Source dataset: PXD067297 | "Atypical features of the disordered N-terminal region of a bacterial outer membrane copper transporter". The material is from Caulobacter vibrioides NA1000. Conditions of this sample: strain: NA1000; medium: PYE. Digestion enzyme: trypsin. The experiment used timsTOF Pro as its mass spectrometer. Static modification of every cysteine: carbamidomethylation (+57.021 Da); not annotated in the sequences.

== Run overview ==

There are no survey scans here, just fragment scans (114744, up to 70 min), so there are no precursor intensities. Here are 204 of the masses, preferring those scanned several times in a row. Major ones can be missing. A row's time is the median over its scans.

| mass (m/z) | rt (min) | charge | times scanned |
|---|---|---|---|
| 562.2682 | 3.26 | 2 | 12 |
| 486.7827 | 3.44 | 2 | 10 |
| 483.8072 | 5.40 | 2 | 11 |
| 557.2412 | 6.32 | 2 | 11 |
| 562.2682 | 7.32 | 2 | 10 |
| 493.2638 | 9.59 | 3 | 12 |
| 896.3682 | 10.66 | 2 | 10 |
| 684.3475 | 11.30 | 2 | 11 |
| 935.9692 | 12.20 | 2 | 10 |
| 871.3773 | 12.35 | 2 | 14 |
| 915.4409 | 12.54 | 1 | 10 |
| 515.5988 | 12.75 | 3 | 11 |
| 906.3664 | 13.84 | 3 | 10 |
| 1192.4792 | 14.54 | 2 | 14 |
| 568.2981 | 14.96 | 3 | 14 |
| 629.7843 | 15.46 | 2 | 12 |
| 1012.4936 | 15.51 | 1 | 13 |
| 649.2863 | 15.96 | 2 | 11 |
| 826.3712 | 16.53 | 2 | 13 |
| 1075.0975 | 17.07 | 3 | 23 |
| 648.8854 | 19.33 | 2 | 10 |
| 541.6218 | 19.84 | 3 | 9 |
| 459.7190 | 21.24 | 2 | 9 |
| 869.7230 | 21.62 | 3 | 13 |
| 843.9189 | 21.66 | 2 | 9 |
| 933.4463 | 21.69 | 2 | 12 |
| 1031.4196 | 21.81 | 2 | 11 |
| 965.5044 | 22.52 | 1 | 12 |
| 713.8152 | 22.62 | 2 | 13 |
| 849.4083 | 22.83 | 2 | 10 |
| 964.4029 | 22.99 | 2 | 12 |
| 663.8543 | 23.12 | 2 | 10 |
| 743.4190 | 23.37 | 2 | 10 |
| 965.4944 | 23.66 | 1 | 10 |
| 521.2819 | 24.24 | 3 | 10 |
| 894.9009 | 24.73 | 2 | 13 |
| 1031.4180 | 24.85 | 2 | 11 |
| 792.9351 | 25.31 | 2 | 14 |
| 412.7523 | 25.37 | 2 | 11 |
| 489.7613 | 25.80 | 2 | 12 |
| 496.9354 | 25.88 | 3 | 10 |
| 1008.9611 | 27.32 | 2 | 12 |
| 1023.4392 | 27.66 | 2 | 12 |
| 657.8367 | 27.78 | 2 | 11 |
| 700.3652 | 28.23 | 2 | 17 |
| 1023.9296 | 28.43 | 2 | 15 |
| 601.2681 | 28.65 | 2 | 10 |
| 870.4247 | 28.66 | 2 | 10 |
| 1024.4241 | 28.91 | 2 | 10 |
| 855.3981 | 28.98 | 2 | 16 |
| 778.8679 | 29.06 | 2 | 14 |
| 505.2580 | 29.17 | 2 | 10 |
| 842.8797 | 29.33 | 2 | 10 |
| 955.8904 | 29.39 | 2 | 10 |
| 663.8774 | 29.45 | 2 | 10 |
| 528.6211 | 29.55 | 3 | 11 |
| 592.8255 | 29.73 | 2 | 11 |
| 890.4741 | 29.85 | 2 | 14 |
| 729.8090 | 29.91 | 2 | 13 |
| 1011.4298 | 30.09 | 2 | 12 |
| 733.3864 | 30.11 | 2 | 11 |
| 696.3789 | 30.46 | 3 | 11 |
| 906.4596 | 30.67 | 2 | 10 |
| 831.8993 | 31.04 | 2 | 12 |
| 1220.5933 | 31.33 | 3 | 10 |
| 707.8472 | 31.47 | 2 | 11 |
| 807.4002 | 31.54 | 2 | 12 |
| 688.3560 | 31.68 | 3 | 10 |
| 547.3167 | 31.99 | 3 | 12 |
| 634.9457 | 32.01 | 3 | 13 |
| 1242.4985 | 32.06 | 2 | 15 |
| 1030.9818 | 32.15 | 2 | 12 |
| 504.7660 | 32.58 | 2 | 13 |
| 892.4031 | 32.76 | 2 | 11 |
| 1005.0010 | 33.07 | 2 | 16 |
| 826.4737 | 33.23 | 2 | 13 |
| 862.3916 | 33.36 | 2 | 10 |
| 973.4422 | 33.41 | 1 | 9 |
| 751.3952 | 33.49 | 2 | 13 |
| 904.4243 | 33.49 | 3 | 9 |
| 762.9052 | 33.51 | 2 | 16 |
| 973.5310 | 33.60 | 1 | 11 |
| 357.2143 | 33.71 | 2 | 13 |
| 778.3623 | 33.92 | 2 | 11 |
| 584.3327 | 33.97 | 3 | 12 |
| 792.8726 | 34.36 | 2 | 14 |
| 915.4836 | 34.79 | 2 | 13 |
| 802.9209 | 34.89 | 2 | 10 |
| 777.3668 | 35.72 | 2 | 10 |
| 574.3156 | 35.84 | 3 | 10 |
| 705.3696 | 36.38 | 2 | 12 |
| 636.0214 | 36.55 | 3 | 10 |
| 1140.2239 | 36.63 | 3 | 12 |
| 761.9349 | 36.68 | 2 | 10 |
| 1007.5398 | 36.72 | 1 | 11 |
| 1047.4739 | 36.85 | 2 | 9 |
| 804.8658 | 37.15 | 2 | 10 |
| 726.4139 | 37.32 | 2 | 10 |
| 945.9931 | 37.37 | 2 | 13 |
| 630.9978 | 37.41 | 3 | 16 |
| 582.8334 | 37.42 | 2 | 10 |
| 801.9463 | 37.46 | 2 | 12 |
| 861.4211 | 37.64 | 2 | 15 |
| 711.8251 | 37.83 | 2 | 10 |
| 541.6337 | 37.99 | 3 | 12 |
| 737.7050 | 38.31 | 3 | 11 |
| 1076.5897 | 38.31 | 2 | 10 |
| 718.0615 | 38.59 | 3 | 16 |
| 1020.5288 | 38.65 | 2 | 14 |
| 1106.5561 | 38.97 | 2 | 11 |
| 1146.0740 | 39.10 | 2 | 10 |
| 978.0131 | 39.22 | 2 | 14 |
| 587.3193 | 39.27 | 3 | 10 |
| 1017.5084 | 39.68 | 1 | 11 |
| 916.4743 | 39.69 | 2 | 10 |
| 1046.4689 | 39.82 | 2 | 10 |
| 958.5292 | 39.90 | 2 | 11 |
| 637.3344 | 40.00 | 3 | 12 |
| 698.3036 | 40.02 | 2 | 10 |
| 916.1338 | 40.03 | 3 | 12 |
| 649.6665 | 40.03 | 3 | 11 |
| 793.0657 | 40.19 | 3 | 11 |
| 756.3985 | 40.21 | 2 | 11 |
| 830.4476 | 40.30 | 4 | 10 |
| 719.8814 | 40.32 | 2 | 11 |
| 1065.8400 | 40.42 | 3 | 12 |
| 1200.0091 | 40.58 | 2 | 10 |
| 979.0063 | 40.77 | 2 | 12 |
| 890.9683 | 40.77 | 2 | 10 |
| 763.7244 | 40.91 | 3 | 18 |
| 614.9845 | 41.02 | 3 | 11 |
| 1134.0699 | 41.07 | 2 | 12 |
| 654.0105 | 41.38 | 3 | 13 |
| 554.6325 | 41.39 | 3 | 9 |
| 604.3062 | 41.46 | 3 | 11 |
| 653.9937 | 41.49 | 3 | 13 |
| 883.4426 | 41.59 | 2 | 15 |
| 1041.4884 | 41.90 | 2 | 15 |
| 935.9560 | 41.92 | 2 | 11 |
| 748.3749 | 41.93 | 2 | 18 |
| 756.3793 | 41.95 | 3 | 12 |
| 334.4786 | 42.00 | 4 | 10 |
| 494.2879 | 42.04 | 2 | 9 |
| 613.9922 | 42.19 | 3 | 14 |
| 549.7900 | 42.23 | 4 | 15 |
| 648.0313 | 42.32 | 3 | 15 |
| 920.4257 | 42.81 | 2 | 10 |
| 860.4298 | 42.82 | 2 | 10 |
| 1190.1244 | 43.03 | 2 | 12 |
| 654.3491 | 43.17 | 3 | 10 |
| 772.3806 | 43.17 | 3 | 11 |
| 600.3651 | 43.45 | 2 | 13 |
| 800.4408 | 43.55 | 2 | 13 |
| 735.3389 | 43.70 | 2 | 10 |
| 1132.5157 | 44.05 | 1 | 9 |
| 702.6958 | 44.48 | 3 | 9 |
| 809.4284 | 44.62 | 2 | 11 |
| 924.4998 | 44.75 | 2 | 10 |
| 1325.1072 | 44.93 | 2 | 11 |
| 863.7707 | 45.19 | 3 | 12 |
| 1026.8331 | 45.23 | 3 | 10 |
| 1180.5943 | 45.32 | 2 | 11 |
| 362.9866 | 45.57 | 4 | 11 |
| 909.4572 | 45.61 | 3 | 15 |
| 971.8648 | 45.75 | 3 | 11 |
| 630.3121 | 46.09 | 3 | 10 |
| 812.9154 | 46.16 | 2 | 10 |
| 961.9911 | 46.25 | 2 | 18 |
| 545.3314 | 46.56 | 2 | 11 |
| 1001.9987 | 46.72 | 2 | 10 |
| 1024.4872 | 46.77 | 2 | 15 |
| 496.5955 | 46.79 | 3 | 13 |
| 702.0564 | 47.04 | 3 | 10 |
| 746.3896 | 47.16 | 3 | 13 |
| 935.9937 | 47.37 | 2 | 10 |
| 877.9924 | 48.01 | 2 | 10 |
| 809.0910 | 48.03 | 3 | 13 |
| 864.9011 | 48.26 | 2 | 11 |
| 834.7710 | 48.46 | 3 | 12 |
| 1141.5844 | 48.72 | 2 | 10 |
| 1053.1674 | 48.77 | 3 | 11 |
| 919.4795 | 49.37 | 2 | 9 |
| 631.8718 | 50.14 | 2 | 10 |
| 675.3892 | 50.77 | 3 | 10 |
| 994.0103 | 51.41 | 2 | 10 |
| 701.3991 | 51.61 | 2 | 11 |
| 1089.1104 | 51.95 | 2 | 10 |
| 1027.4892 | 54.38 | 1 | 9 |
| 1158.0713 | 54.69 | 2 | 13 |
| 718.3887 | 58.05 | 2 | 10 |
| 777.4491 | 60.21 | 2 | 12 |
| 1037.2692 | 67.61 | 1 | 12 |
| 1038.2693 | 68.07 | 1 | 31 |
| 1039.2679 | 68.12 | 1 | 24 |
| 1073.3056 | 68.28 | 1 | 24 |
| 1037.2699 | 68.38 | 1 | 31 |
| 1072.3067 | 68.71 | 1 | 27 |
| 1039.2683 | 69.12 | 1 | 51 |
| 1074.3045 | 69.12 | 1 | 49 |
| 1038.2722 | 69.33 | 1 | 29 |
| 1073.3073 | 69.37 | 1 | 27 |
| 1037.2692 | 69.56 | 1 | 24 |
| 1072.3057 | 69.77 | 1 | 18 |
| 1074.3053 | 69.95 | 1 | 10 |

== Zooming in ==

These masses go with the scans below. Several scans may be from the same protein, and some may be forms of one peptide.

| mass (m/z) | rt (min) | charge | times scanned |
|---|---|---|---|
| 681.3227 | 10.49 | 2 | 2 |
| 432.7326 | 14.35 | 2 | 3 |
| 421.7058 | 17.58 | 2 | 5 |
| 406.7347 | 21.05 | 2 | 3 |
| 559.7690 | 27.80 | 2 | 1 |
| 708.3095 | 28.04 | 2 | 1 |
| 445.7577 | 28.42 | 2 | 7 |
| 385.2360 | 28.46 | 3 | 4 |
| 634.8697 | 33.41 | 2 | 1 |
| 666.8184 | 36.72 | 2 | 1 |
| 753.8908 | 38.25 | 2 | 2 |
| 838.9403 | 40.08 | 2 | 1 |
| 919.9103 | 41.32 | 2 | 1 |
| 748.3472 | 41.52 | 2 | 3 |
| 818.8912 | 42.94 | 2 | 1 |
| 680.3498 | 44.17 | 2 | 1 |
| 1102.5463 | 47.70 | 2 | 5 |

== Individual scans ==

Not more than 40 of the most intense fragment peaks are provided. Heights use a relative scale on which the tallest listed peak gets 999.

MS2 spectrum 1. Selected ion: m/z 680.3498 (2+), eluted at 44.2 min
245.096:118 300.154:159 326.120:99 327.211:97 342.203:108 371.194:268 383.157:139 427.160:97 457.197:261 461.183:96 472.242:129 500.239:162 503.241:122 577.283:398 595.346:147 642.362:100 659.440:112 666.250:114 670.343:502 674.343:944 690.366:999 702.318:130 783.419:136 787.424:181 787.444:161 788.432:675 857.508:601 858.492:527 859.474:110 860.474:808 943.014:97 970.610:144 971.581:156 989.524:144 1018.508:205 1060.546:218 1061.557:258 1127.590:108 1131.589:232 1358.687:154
Proposed peptides: {"GLEAEAVLDDLSK": 0.90}
From: Cell elongation specific D,D-transpeptidase (CCNA_01615, A0A0H3C8J0)
Fragment matches: {"y(6)": 690.366, "y(8)": 860.474, "b(7)": 670.343, "y(5)": 577.283, "b(4)": 371.194, "y(10) 13C": 1061.557, "y(10)": 1060.546, "b(5)": 500.239, "b(3)": 300.154, "y(9)": 989.524, "b(8)": 783.419, "a(5)": 472.242}

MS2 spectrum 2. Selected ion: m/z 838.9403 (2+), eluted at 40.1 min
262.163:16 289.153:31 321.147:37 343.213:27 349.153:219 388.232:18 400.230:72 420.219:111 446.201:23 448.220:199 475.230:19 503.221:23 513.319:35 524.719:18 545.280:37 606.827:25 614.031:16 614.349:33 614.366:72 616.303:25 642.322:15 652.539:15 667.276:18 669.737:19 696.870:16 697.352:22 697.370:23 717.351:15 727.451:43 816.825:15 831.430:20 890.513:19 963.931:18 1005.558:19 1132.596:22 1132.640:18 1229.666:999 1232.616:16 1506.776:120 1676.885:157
Proposed peptides: {"AVGGYPGANYLTLGAPR": 0.99}
From: TonB-dependent receptor (CCNA_03023, A0A0H3CAJ6)
Fragment matches: {"y(12)": 1229.666, "internal ANY": 349.153, "b(5)": 448.220, "p": 1676.885, "y(15)": 1506.776, "y(6)": 614.366, "y(4)": 400.230, "y(7)": 727.451, "b(6)": 545.280, "y(5)": 513.319, "y(3)": 343.213, "y(12)-NH3 2+": 606.827, "y(13) 2+ 13C": 697.370, "y(8)": 890.513, "y(13) 2+": 696.870}

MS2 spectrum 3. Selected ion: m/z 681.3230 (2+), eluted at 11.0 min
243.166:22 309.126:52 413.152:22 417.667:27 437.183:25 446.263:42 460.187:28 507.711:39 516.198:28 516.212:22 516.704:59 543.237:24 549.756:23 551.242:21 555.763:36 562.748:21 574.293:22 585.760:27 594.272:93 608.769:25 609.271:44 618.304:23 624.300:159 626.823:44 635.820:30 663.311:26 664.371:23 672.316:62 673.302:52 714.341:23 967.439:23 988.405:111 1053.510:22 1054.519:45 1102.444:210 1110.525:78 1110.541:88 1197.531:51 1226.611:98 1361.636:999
Proposed peptides: {"GGHGPQNMHDAIK": 0.99}
From: Cell elongation specific D,D-transpeptidase (CCNA_01615, A0A0H3C8J0)
Fragment matches: {"p": 1361.636, "b(11)": 1102.444, "y(11) 2+": 624.300, "y(10)": 1110.541, "p-H2O 2+": 672.316, "b(4)": 309.126, "b(12)-H2O": 1197.531, "y(4)": 446.263, "y(10) 2+": 555.763, "y(9)": 1053.510, "y(2)-NH3": 243.166, "b(10) 2+": 516.212}

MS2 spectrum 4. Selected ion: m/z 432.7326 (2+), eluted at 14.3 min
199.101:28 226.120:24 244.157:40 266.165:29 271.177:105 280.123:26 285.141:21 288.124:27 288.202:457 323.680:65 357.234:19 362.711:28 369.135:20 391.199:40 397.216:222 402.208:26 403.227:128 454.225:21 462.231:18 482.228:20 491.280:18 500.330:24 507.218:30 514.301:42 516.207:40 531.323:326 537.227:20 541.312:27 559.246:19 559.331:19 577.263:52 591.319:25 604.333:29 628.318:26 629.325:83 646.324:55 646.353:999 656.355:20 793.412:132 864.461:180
Proposed peptides: {"AFDKDLR": 0.99}
From: Cell elongation specific D,D-transpeptidase (CCNA_01615, A0A0H3C8J0)
Fragment matches: {"y(5)": 646.353, "y(2)": 288.202, "y(4)": 531.323, "y(6) 2+": 397.216, "p": 864.461, "y(6)": 793.412, "y(3)": 403.227, "y(2)-NH3": 271.177, "y(5)-NH3": 629.325, "y(5) 2+": 323.680, "b(5)": 577.263, "y(4)-NH3": 514.301, "internal FDK": 391.199, "y(4) 2+": 266.165, "b(5)-H2O": 559.246, "b(4)": 462.231}

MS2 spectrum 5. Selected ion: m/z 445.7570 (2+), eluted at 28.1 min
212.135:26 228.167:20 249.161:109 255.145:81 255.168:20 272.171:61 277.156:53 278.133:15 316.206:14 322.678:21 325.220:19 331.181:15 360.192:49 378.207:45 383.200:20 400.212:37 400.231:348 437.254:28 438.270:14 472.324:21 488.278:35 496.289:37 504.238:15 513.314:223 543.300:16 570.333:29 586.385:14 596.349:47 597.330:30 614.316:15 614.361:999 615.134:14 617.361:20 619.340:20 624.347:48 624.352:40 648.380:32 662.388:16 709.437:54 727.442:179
Against scan 2, the neutral mass is about 786.37 Da lighter. Shared peaks include that scan's y(4), y(5), y(6) and y(7).
Proposed peptides: {"YLTLGAPR": 0.99}
From: TonB-dependent receptor (CCNA_03023, A0A0H3CAJ6)
Fragment matches: {"y(6)": 614.361, "y(4)": 400.231, "y(5)": 513.314, "y(7)": 727.442, "a(2)": 249.161, "y(2)-NH3": 255.145, "y(2)": 272.171, "y(7)-H2O": 709.437, "b(2)": 277.156, "b(3)-H2O": 360.192, "y(6)-H2O": 596.349, "b(3)": 378.207, "y(5)-NH3": 496.289, "y(6)-NH3": 597.330, "p-NH3 2+": 437.254, "y(4)-NH3": 383.200, "b(6)": 619.340}

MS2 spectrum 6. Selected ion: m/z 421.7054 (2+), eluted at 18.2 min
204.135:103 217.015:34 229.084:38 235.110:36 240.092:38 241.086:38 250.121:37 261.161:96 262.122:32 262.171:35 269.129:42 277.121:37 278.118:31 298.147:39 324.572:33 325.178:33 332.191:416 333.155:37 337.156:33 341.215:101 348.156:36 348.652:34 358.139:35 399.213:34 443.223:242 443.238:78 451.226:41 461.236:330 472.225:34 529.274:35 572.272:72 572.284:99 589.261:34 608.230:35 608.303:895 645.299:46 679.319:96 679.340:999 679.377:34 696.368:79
Proposed peptides: {"YAFEAGGK": 0.99}
From: TonB-dependent receptor (CCNA_03023, A0A0H3CAJ6)
Fragment matches: {"y(7)": 679.340, "y(6)": 608.303, "y(4)": 332.191, "y(5)": 461.236, "y(5)-H2O": 443.223, "y(2)": 204.135, "y(3)": 261.161, "internal FE": 277.121, "b(2)": 235.110, "internal AFE": 348.156}

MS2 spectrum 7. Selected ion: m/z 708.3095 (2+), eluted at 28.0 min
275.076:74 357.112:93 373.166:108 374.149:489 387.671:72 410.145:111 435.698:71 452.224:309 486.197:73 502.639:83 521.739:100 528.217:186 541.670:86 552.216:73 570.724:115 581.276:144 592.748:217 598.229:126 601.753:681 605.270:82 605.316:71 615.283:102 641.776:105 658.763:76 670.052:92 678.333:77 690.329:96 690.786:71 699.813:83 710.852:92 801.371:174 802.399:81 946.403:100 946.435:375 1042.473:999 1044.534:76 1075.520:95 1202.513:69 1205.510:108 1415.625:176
Proposed peptides: {"VNCPGSWYYGGR": 0.99}
From: Cell elongation specific D,D-transpeptidase (CCNA_01615, A0A0H3C8J0)
Fragment matches: {"y(9)": 1042.473, "y(10) 2+": 601.753, "b(3)": 374.149, "y(4)": 452.224, "y(10)-H2O 2+": 592.748, "b(5)": 528.217, "y(6)": 801.371, "b(6)-NH3": 598.229, "y(5)": 615.283, "y(9) 2+": 521.739, "y(7)-H2O 2+": 435.698, "y(10)": 1202.513}

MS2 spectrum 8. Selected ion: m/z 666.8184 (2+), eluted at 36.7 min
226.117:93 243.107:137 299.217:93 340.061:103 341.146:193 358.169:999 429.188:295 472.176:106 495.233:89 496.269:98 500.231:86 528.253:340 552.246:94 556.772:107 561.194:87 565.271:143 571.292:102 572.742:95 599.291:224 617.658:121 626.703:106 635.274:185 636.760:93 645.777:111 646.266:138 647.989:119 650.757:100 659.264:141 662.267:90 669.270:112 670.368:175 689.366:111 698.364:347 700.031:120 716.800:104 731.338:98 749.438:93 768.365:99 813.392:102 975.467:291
Proposed peptides: {"NQWVAVGGYPGAN": 0.99}
From: TonB-dependent receptor (CCNA_03023, A0A0H3CAJ6)
Fragment matches: {"y(4)": 358.169, "b(6)": 698.364, "b(4)": 528.253, "b(3)": 429.188, "b(9)": 975.467, "b(5)": 599.291, "y(4)-NH3": 341.146, "y(7)": 635.274, "a(6)": 670.368, "b(2)": 243.107, "a(5)": 571.292, "internal PGA": 226.117}

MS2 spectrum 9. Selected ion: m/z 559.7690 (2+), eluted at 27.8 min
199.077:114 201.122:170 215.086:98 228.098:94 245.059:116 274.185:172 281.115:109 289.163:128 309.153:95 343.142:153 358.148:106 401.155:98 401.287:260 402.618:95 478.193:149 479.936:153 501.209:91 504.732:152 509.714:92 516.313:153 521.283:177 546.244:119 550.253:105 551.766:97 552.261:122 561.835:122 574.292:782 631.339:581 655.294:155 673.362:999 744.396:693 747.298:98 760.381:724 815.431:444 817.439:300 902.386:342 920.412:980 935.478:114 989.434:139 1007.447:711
Proposed peptides: {"N(+0.98)GMAAVANDVR": 0.90}
From: Cell elongation specific D,D-transpeptidase (CCNA_01615, A0A0H3C8J0)
Fragment matches: {"y(6)": 673.362, "y(5)": 574.292, "y(7)": 744.396, "y(8)": 815.431, "y(2)": 274.185}

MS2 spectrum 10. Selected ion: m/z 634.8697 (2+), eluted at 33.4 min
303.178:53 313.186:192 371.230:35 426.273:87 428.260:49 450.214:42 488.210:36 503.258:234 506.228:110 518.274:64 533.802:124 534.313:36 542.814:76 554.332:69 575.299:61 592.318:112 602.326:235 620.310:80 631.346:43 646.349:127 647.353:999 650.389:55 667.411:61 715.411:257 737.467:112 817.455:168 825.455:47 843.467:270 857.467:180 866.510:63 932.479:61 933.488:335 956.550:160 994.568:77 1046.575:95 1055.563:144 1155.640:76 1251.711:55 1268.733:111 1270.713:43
Proposed peptides: {"LAQLQLVEAQR": 0.99}
From: Cell elongation specific D,D-transpeptidase (CCNA_01615, A0A0H3C8J0)
Fragment matches: {"y(7)": 843.467, "y(6)": 715.411, "y(5)": 602.326, "y(4)": 503.258, "b(3)": 313.186, "y(8)": 956.550, "y(9)-H2O 2+": 533.802, "p": 1268.733, "b(4)": 426.273, "y(10)": 1155.640, "y(9) 2+": 542.814, "b(5)": 554.332, "b(6)": 667.411, "b(6)-NH3": 650.389, "y(2)": 303.178, "y(7)-H2O": 825.455}

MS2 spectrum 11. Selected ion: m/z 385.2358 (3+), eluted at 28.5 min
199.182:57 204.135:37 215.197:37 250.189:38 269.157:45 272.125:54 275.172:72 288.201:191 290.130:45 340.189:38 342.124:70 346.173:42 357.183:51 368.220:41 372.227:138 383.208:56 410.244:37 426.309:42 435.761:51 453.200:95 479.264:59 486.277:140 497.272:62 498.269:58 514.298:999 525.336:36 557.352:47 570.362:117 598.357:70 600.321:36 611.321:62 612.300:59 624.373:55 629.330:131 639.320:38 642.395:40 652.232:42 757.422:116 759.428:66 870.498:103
Proposed peptides: {"VALLKDPEIR": 0.99}
From: Cell elongation specific D,D-transpeptidase (CCNA_01615, A0A0H3C8J0)
Fragment matches: {"y(4)": 514.298, "y(2)": 288.201, "y(5)": 629.330, "y(6)": 757.422, "y(7)": 870.498, "y(4)-NH3": 497.272, "y(5)-H2O": 611.321, "y(5)-NH3": 612.300, "y(7) 2+": 435.761, "internal ALLK": 426.309, "internal PEI": 340.189}

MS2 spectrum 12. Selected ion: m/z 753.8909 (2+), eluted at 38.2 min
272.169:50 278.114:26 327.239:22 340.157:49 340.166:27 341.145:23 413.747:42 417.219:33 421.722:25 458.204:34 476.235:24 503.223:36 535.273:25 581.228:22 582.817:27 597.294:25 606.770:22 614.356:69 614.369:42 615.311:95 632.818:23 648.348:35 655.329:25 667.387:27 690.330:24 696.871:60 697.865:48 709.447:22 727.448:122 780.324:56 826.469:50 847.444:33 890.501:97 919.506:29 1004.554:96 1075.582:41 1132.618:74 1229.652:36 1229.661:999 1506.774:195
Compared with scan 2, the neutral mass is about 170.10 Da lighter. Recurring here: that scan's y(6), y(7), y(8), y(12) and y(13) 2+. Moved by the same mass: scan 2's b(5) to 278.114 (b(3) here).
Proposed peptides: {"GGYPGANYLTLGAPR": 0.99}
From: TonB-dependent receptor (CCNA_03023, A0A0H3CAJ6)
Fragment matches: {"y(12)": 1229.661, "p": 1506.774, "y(7)": 727.448, "y(8)": 890.501, "y(9)": 1004.554, "y(11)": 1132.618, "y(6)": 614.356, "y(13) 2+": 696.871, "b(8)": 780.324, "y(2)": 272.169, "y(10)": 1075.582, "b(6)": 503.223, "b(3)": 278.114, "y(7)-H2O": 709.447}

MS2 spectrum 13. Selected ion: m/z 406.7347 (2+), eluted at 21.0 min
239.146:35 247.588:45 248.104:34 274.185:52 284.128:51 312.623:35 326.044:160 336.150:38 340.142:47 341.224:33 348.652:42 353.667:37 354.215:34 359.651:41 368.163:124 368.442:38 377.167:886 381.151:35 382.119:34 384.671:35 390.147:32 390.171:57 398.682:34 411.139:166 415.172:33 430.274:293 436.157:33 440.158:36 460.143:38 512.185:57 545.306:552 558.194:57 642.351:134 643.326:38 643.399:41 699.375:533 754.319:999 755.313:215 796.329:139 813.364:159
Proposed peptides: {"IGPDAIAR": 0.98}
From: Cell elongation specific D,D-transpeptidase (CCNA_01615, A0A0H3C8J0)
Fragment matches: {"y(5)": 545.306, "y(7)": 699.375, "y(4)": 430.274, "y(6)": 642.351}

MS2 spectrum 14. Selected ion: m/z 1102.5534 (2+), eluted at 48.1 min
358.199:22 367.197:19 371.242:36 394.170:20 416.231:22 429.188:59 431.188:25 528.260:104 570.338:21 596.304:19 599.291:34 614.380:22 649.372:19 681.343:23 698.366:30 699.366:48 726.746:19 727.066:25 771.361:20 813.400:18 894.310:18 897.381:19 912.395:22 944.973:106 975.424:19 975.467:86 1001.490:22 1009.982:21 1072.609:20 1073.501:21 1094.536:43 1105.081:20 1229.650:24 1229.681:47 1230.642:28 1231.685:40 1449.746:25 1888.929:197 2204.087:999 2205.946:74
Relative to scan 8, this peptide measures about 871.47 Da heavier. Recurring here: that scan's b(3), b(4), b(5), b(6) and b(9). Shifted by that mass: that scan's y(4) to 1229.650 (y(12) here).
Proposed peptides: {"NQWVAVGGYPGANYLTLGAPR": 0.90}
From: TonB-dependent receptor (CCNA_03023, A0A0H3CAJ6)
Fragment matches: {"b(4)": 528.260, "b(9)": 975.467, "b(3)": 429.188, "b(5)": 599.291, "b(6)": 698.366, "y(14)": 1449.746, "y(12)": 1229.650, "b(6)-NH3": 681.343}

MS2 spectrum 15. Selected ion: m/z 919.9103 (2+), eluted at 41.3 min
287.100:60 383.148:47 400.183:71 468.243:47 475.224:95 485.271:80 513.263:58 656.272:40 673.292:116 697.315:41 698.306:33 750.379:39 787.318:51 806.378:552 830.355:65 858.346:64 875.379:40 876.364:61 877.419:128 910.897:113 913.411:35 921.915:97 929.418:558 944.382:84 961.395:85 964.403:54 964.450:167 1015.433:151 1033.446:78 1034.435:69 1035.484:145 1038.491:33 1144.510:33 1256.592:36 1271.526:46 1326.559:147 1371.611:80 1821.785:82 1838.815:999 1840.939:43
Proposed peptides: {"NGDLLCMASAPSFDANR": 0.99}
From: Cell elongation specific D,D-transpeptidase (CCNA_01615, A0A0H3C8J0)
Fragment matches: {"p": 1838.815, "y(7)": 806.378, "y(9)": 964.450, "b(10)-H2O": 1015.433, "y(12)": 1326.559, "y(10)": 1035.484, "y(8)": 877.419, "b(6)": 673.292, "p-H2O 2+": 910.897, "y(4)": 475.224, "b(9)-H2O": 944.382, "a(5)": 485.271, "b(10)": 1033.446, "b(4)": 400.183, "b(8)-NH3": 858.346, "b(3)": 287.100, "b(5)": 513.263, "b(7)-NH3": 787.318, "b(8)": 875.379, "b(6)-NH3": 656.272}

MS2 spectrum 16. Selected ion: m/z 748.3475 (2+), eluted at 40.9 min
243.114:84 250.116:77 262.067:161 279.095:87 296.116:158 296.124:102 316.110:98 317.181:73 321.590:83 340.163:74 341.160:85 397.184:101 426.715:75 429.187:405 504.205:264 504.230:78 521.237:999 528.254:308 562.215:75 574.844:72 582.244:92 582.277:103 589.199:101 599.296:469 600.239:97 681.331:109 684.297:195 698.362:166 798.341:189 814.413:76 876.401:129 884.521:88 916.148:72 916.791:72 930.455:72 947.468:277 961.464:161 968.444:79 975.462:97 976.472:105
Against scan 8, the neutral mass is about 163.06 Da heavier. The peaks in common include scan 8's b(3), b(4), b(5), b(6) and b(9). Shifted by that mass: that scan's y(4) to 521.237 (y(5) here), y(7) to 798.341 (y(8) here).
Proposed peptides: {"NQWVAVGGYPGANY": 0.99}
From: TonB-dependent receptor (CCNA_03023, A0A0H3CAJ6)
Fragment matches: {"y(5)": 521.237, "b(5)": 599.296, "b(3)": 429.187, "b(4)": 528.254, "a(9)": 947.468, "y(5)-NH3": 504.205, "y(6)": 684.297, "y(8)": 798.341, "b(6)": 698.362, "b(6)-NH3": 681.331, "b(9) 13C": 976.472, "y(2)": 296.124, "b(9)": 975.462, "y(2)-NH3": 279.095, "y(10)": 968.444, "internal PGAN": 340.163}

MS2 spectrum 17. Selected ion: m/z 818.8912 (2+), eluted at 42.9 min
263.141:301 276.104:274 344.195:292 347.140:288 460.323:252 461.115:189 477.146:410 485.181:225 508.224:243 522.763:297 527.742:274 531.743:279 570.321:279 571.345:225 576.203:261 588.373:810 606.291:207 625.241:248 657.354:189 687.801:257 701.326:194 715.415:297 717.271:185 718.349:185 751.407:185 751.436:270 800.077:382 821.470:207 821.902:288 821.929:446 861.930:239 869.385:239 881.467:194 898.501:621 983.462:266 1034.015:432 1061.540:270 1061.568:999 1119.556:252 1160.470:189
Proposed peptides: {"NSCDVYFYQISLK": 0.99}
From: Cell elongation specific D,D-transpeptidase (CCNA_01615, A0A0H3C8J0)
Fragment matches: {"y(8)": 1061.568, "y(5)": 588.373, "y(7)": 898.501, "b(4)": 477.146, "y(6)": 751.436, "b(5)": 576.203, "y(5)-NH3": 571.345, "y(7)-NH3": 881.467, "y(11) 2+": 718.349}

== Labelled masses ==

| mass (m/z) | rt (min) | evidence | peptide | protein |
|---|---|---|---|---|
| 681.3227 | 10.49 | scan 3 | GGHGPQNMHDAIK | Cell elongation specific D,D-transpeptidase (A0A0H3C8J0) |
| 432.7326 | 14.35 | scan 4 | AFDKDLR | Cell elongation specific D,D-transpeptidase (A0A0H3C8J0) |
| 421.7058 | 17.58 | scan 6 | YAFEAGGK | TonB-dependent receptor (A0A0H3CAJ6) |
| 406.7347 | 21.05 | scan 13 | IGPDAIAR | Cell elongation specific D,D-transpeptidase (A0A0H3C8J0) |
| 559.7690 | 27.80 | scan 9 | N(+0.98)GMAAVANDVR | Cell elongation specific D,D-transpeptidase (A0A0H3C8J0) |
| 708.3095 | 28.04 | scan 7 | VNCPGSWYYGGR | Cell elongation specific D,D-transpeptidase (A0A0H3C8J0) |
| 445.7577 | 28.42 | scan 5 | YLTLGAPR | TonB-dependent receptor (A0A0H3CAJ6) |
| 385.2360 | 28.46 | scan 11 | VALLKDPEIR | Cell elongation specific D,D-transpeptidase (A0A0H3C8J0) |
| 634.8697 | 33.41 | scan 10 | LAQLQLVEAQR | Cell elongation specific D,D-transpeptidase (A0A0H3C8J0) |
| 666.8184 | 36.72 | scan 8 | NQWVAVGGYPGAN | TonB-dependent receptor (A0A0H3CAJ6) |
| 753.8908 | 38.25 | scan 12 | GGYPGANYLTLGAPR | TonB-dependent receptor (A0A0H3CAJ6) |
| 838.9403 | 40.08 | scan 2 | AVGGYPGANYLTLGAPR | TonB-dependent receptor (A0A0H3CAJ6) |
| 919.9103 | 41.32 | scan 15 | NGDLLCMASAPSFDANR | Cell elongation specific D,D-transpeptidase (A0A0H3C8J0) |
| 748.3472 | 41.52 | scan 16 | NQWVAVGGYPGANY | TonB-dependent receptor (A0A0H3CAJ6) |
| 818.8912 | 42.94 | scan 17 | NSCDVYFYQISLK | Cell elongation specific D,D-transpeptidase (A0A0H3C8J0) |
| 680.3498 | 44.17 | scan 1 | GLEAEAVLDDLSK | Cell elongation specific D,D-transpeptidase (A0A0H3C8J0) |
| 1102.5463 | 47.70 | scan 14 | NQWVAVGGYPGANYLTLGAPR | TonB-dependent receptor (A0A0H3CAJ6) |

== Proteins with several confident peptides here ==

- Scans 1, 3, 4, 7, 9, 10, 11, 13, 15 and 17: 10 peptides of Cell elongation specific D,D-transpeptidase (CCNA_01615, A0A0H3C8J0). These scans cover residues 40-50, 96-108, 217-223, 286-302, 357-368, 376-409, 521-531 and 618-627 of its 672 residues.
- Scans 2, 5, 6, 8, 12, 14 and 16: 7 peptides of TonB-dependent receptor (CCNA_03023, A0A0H3CAJ6). These scans cover residues 669-676 and 691-711 of its 721 residues.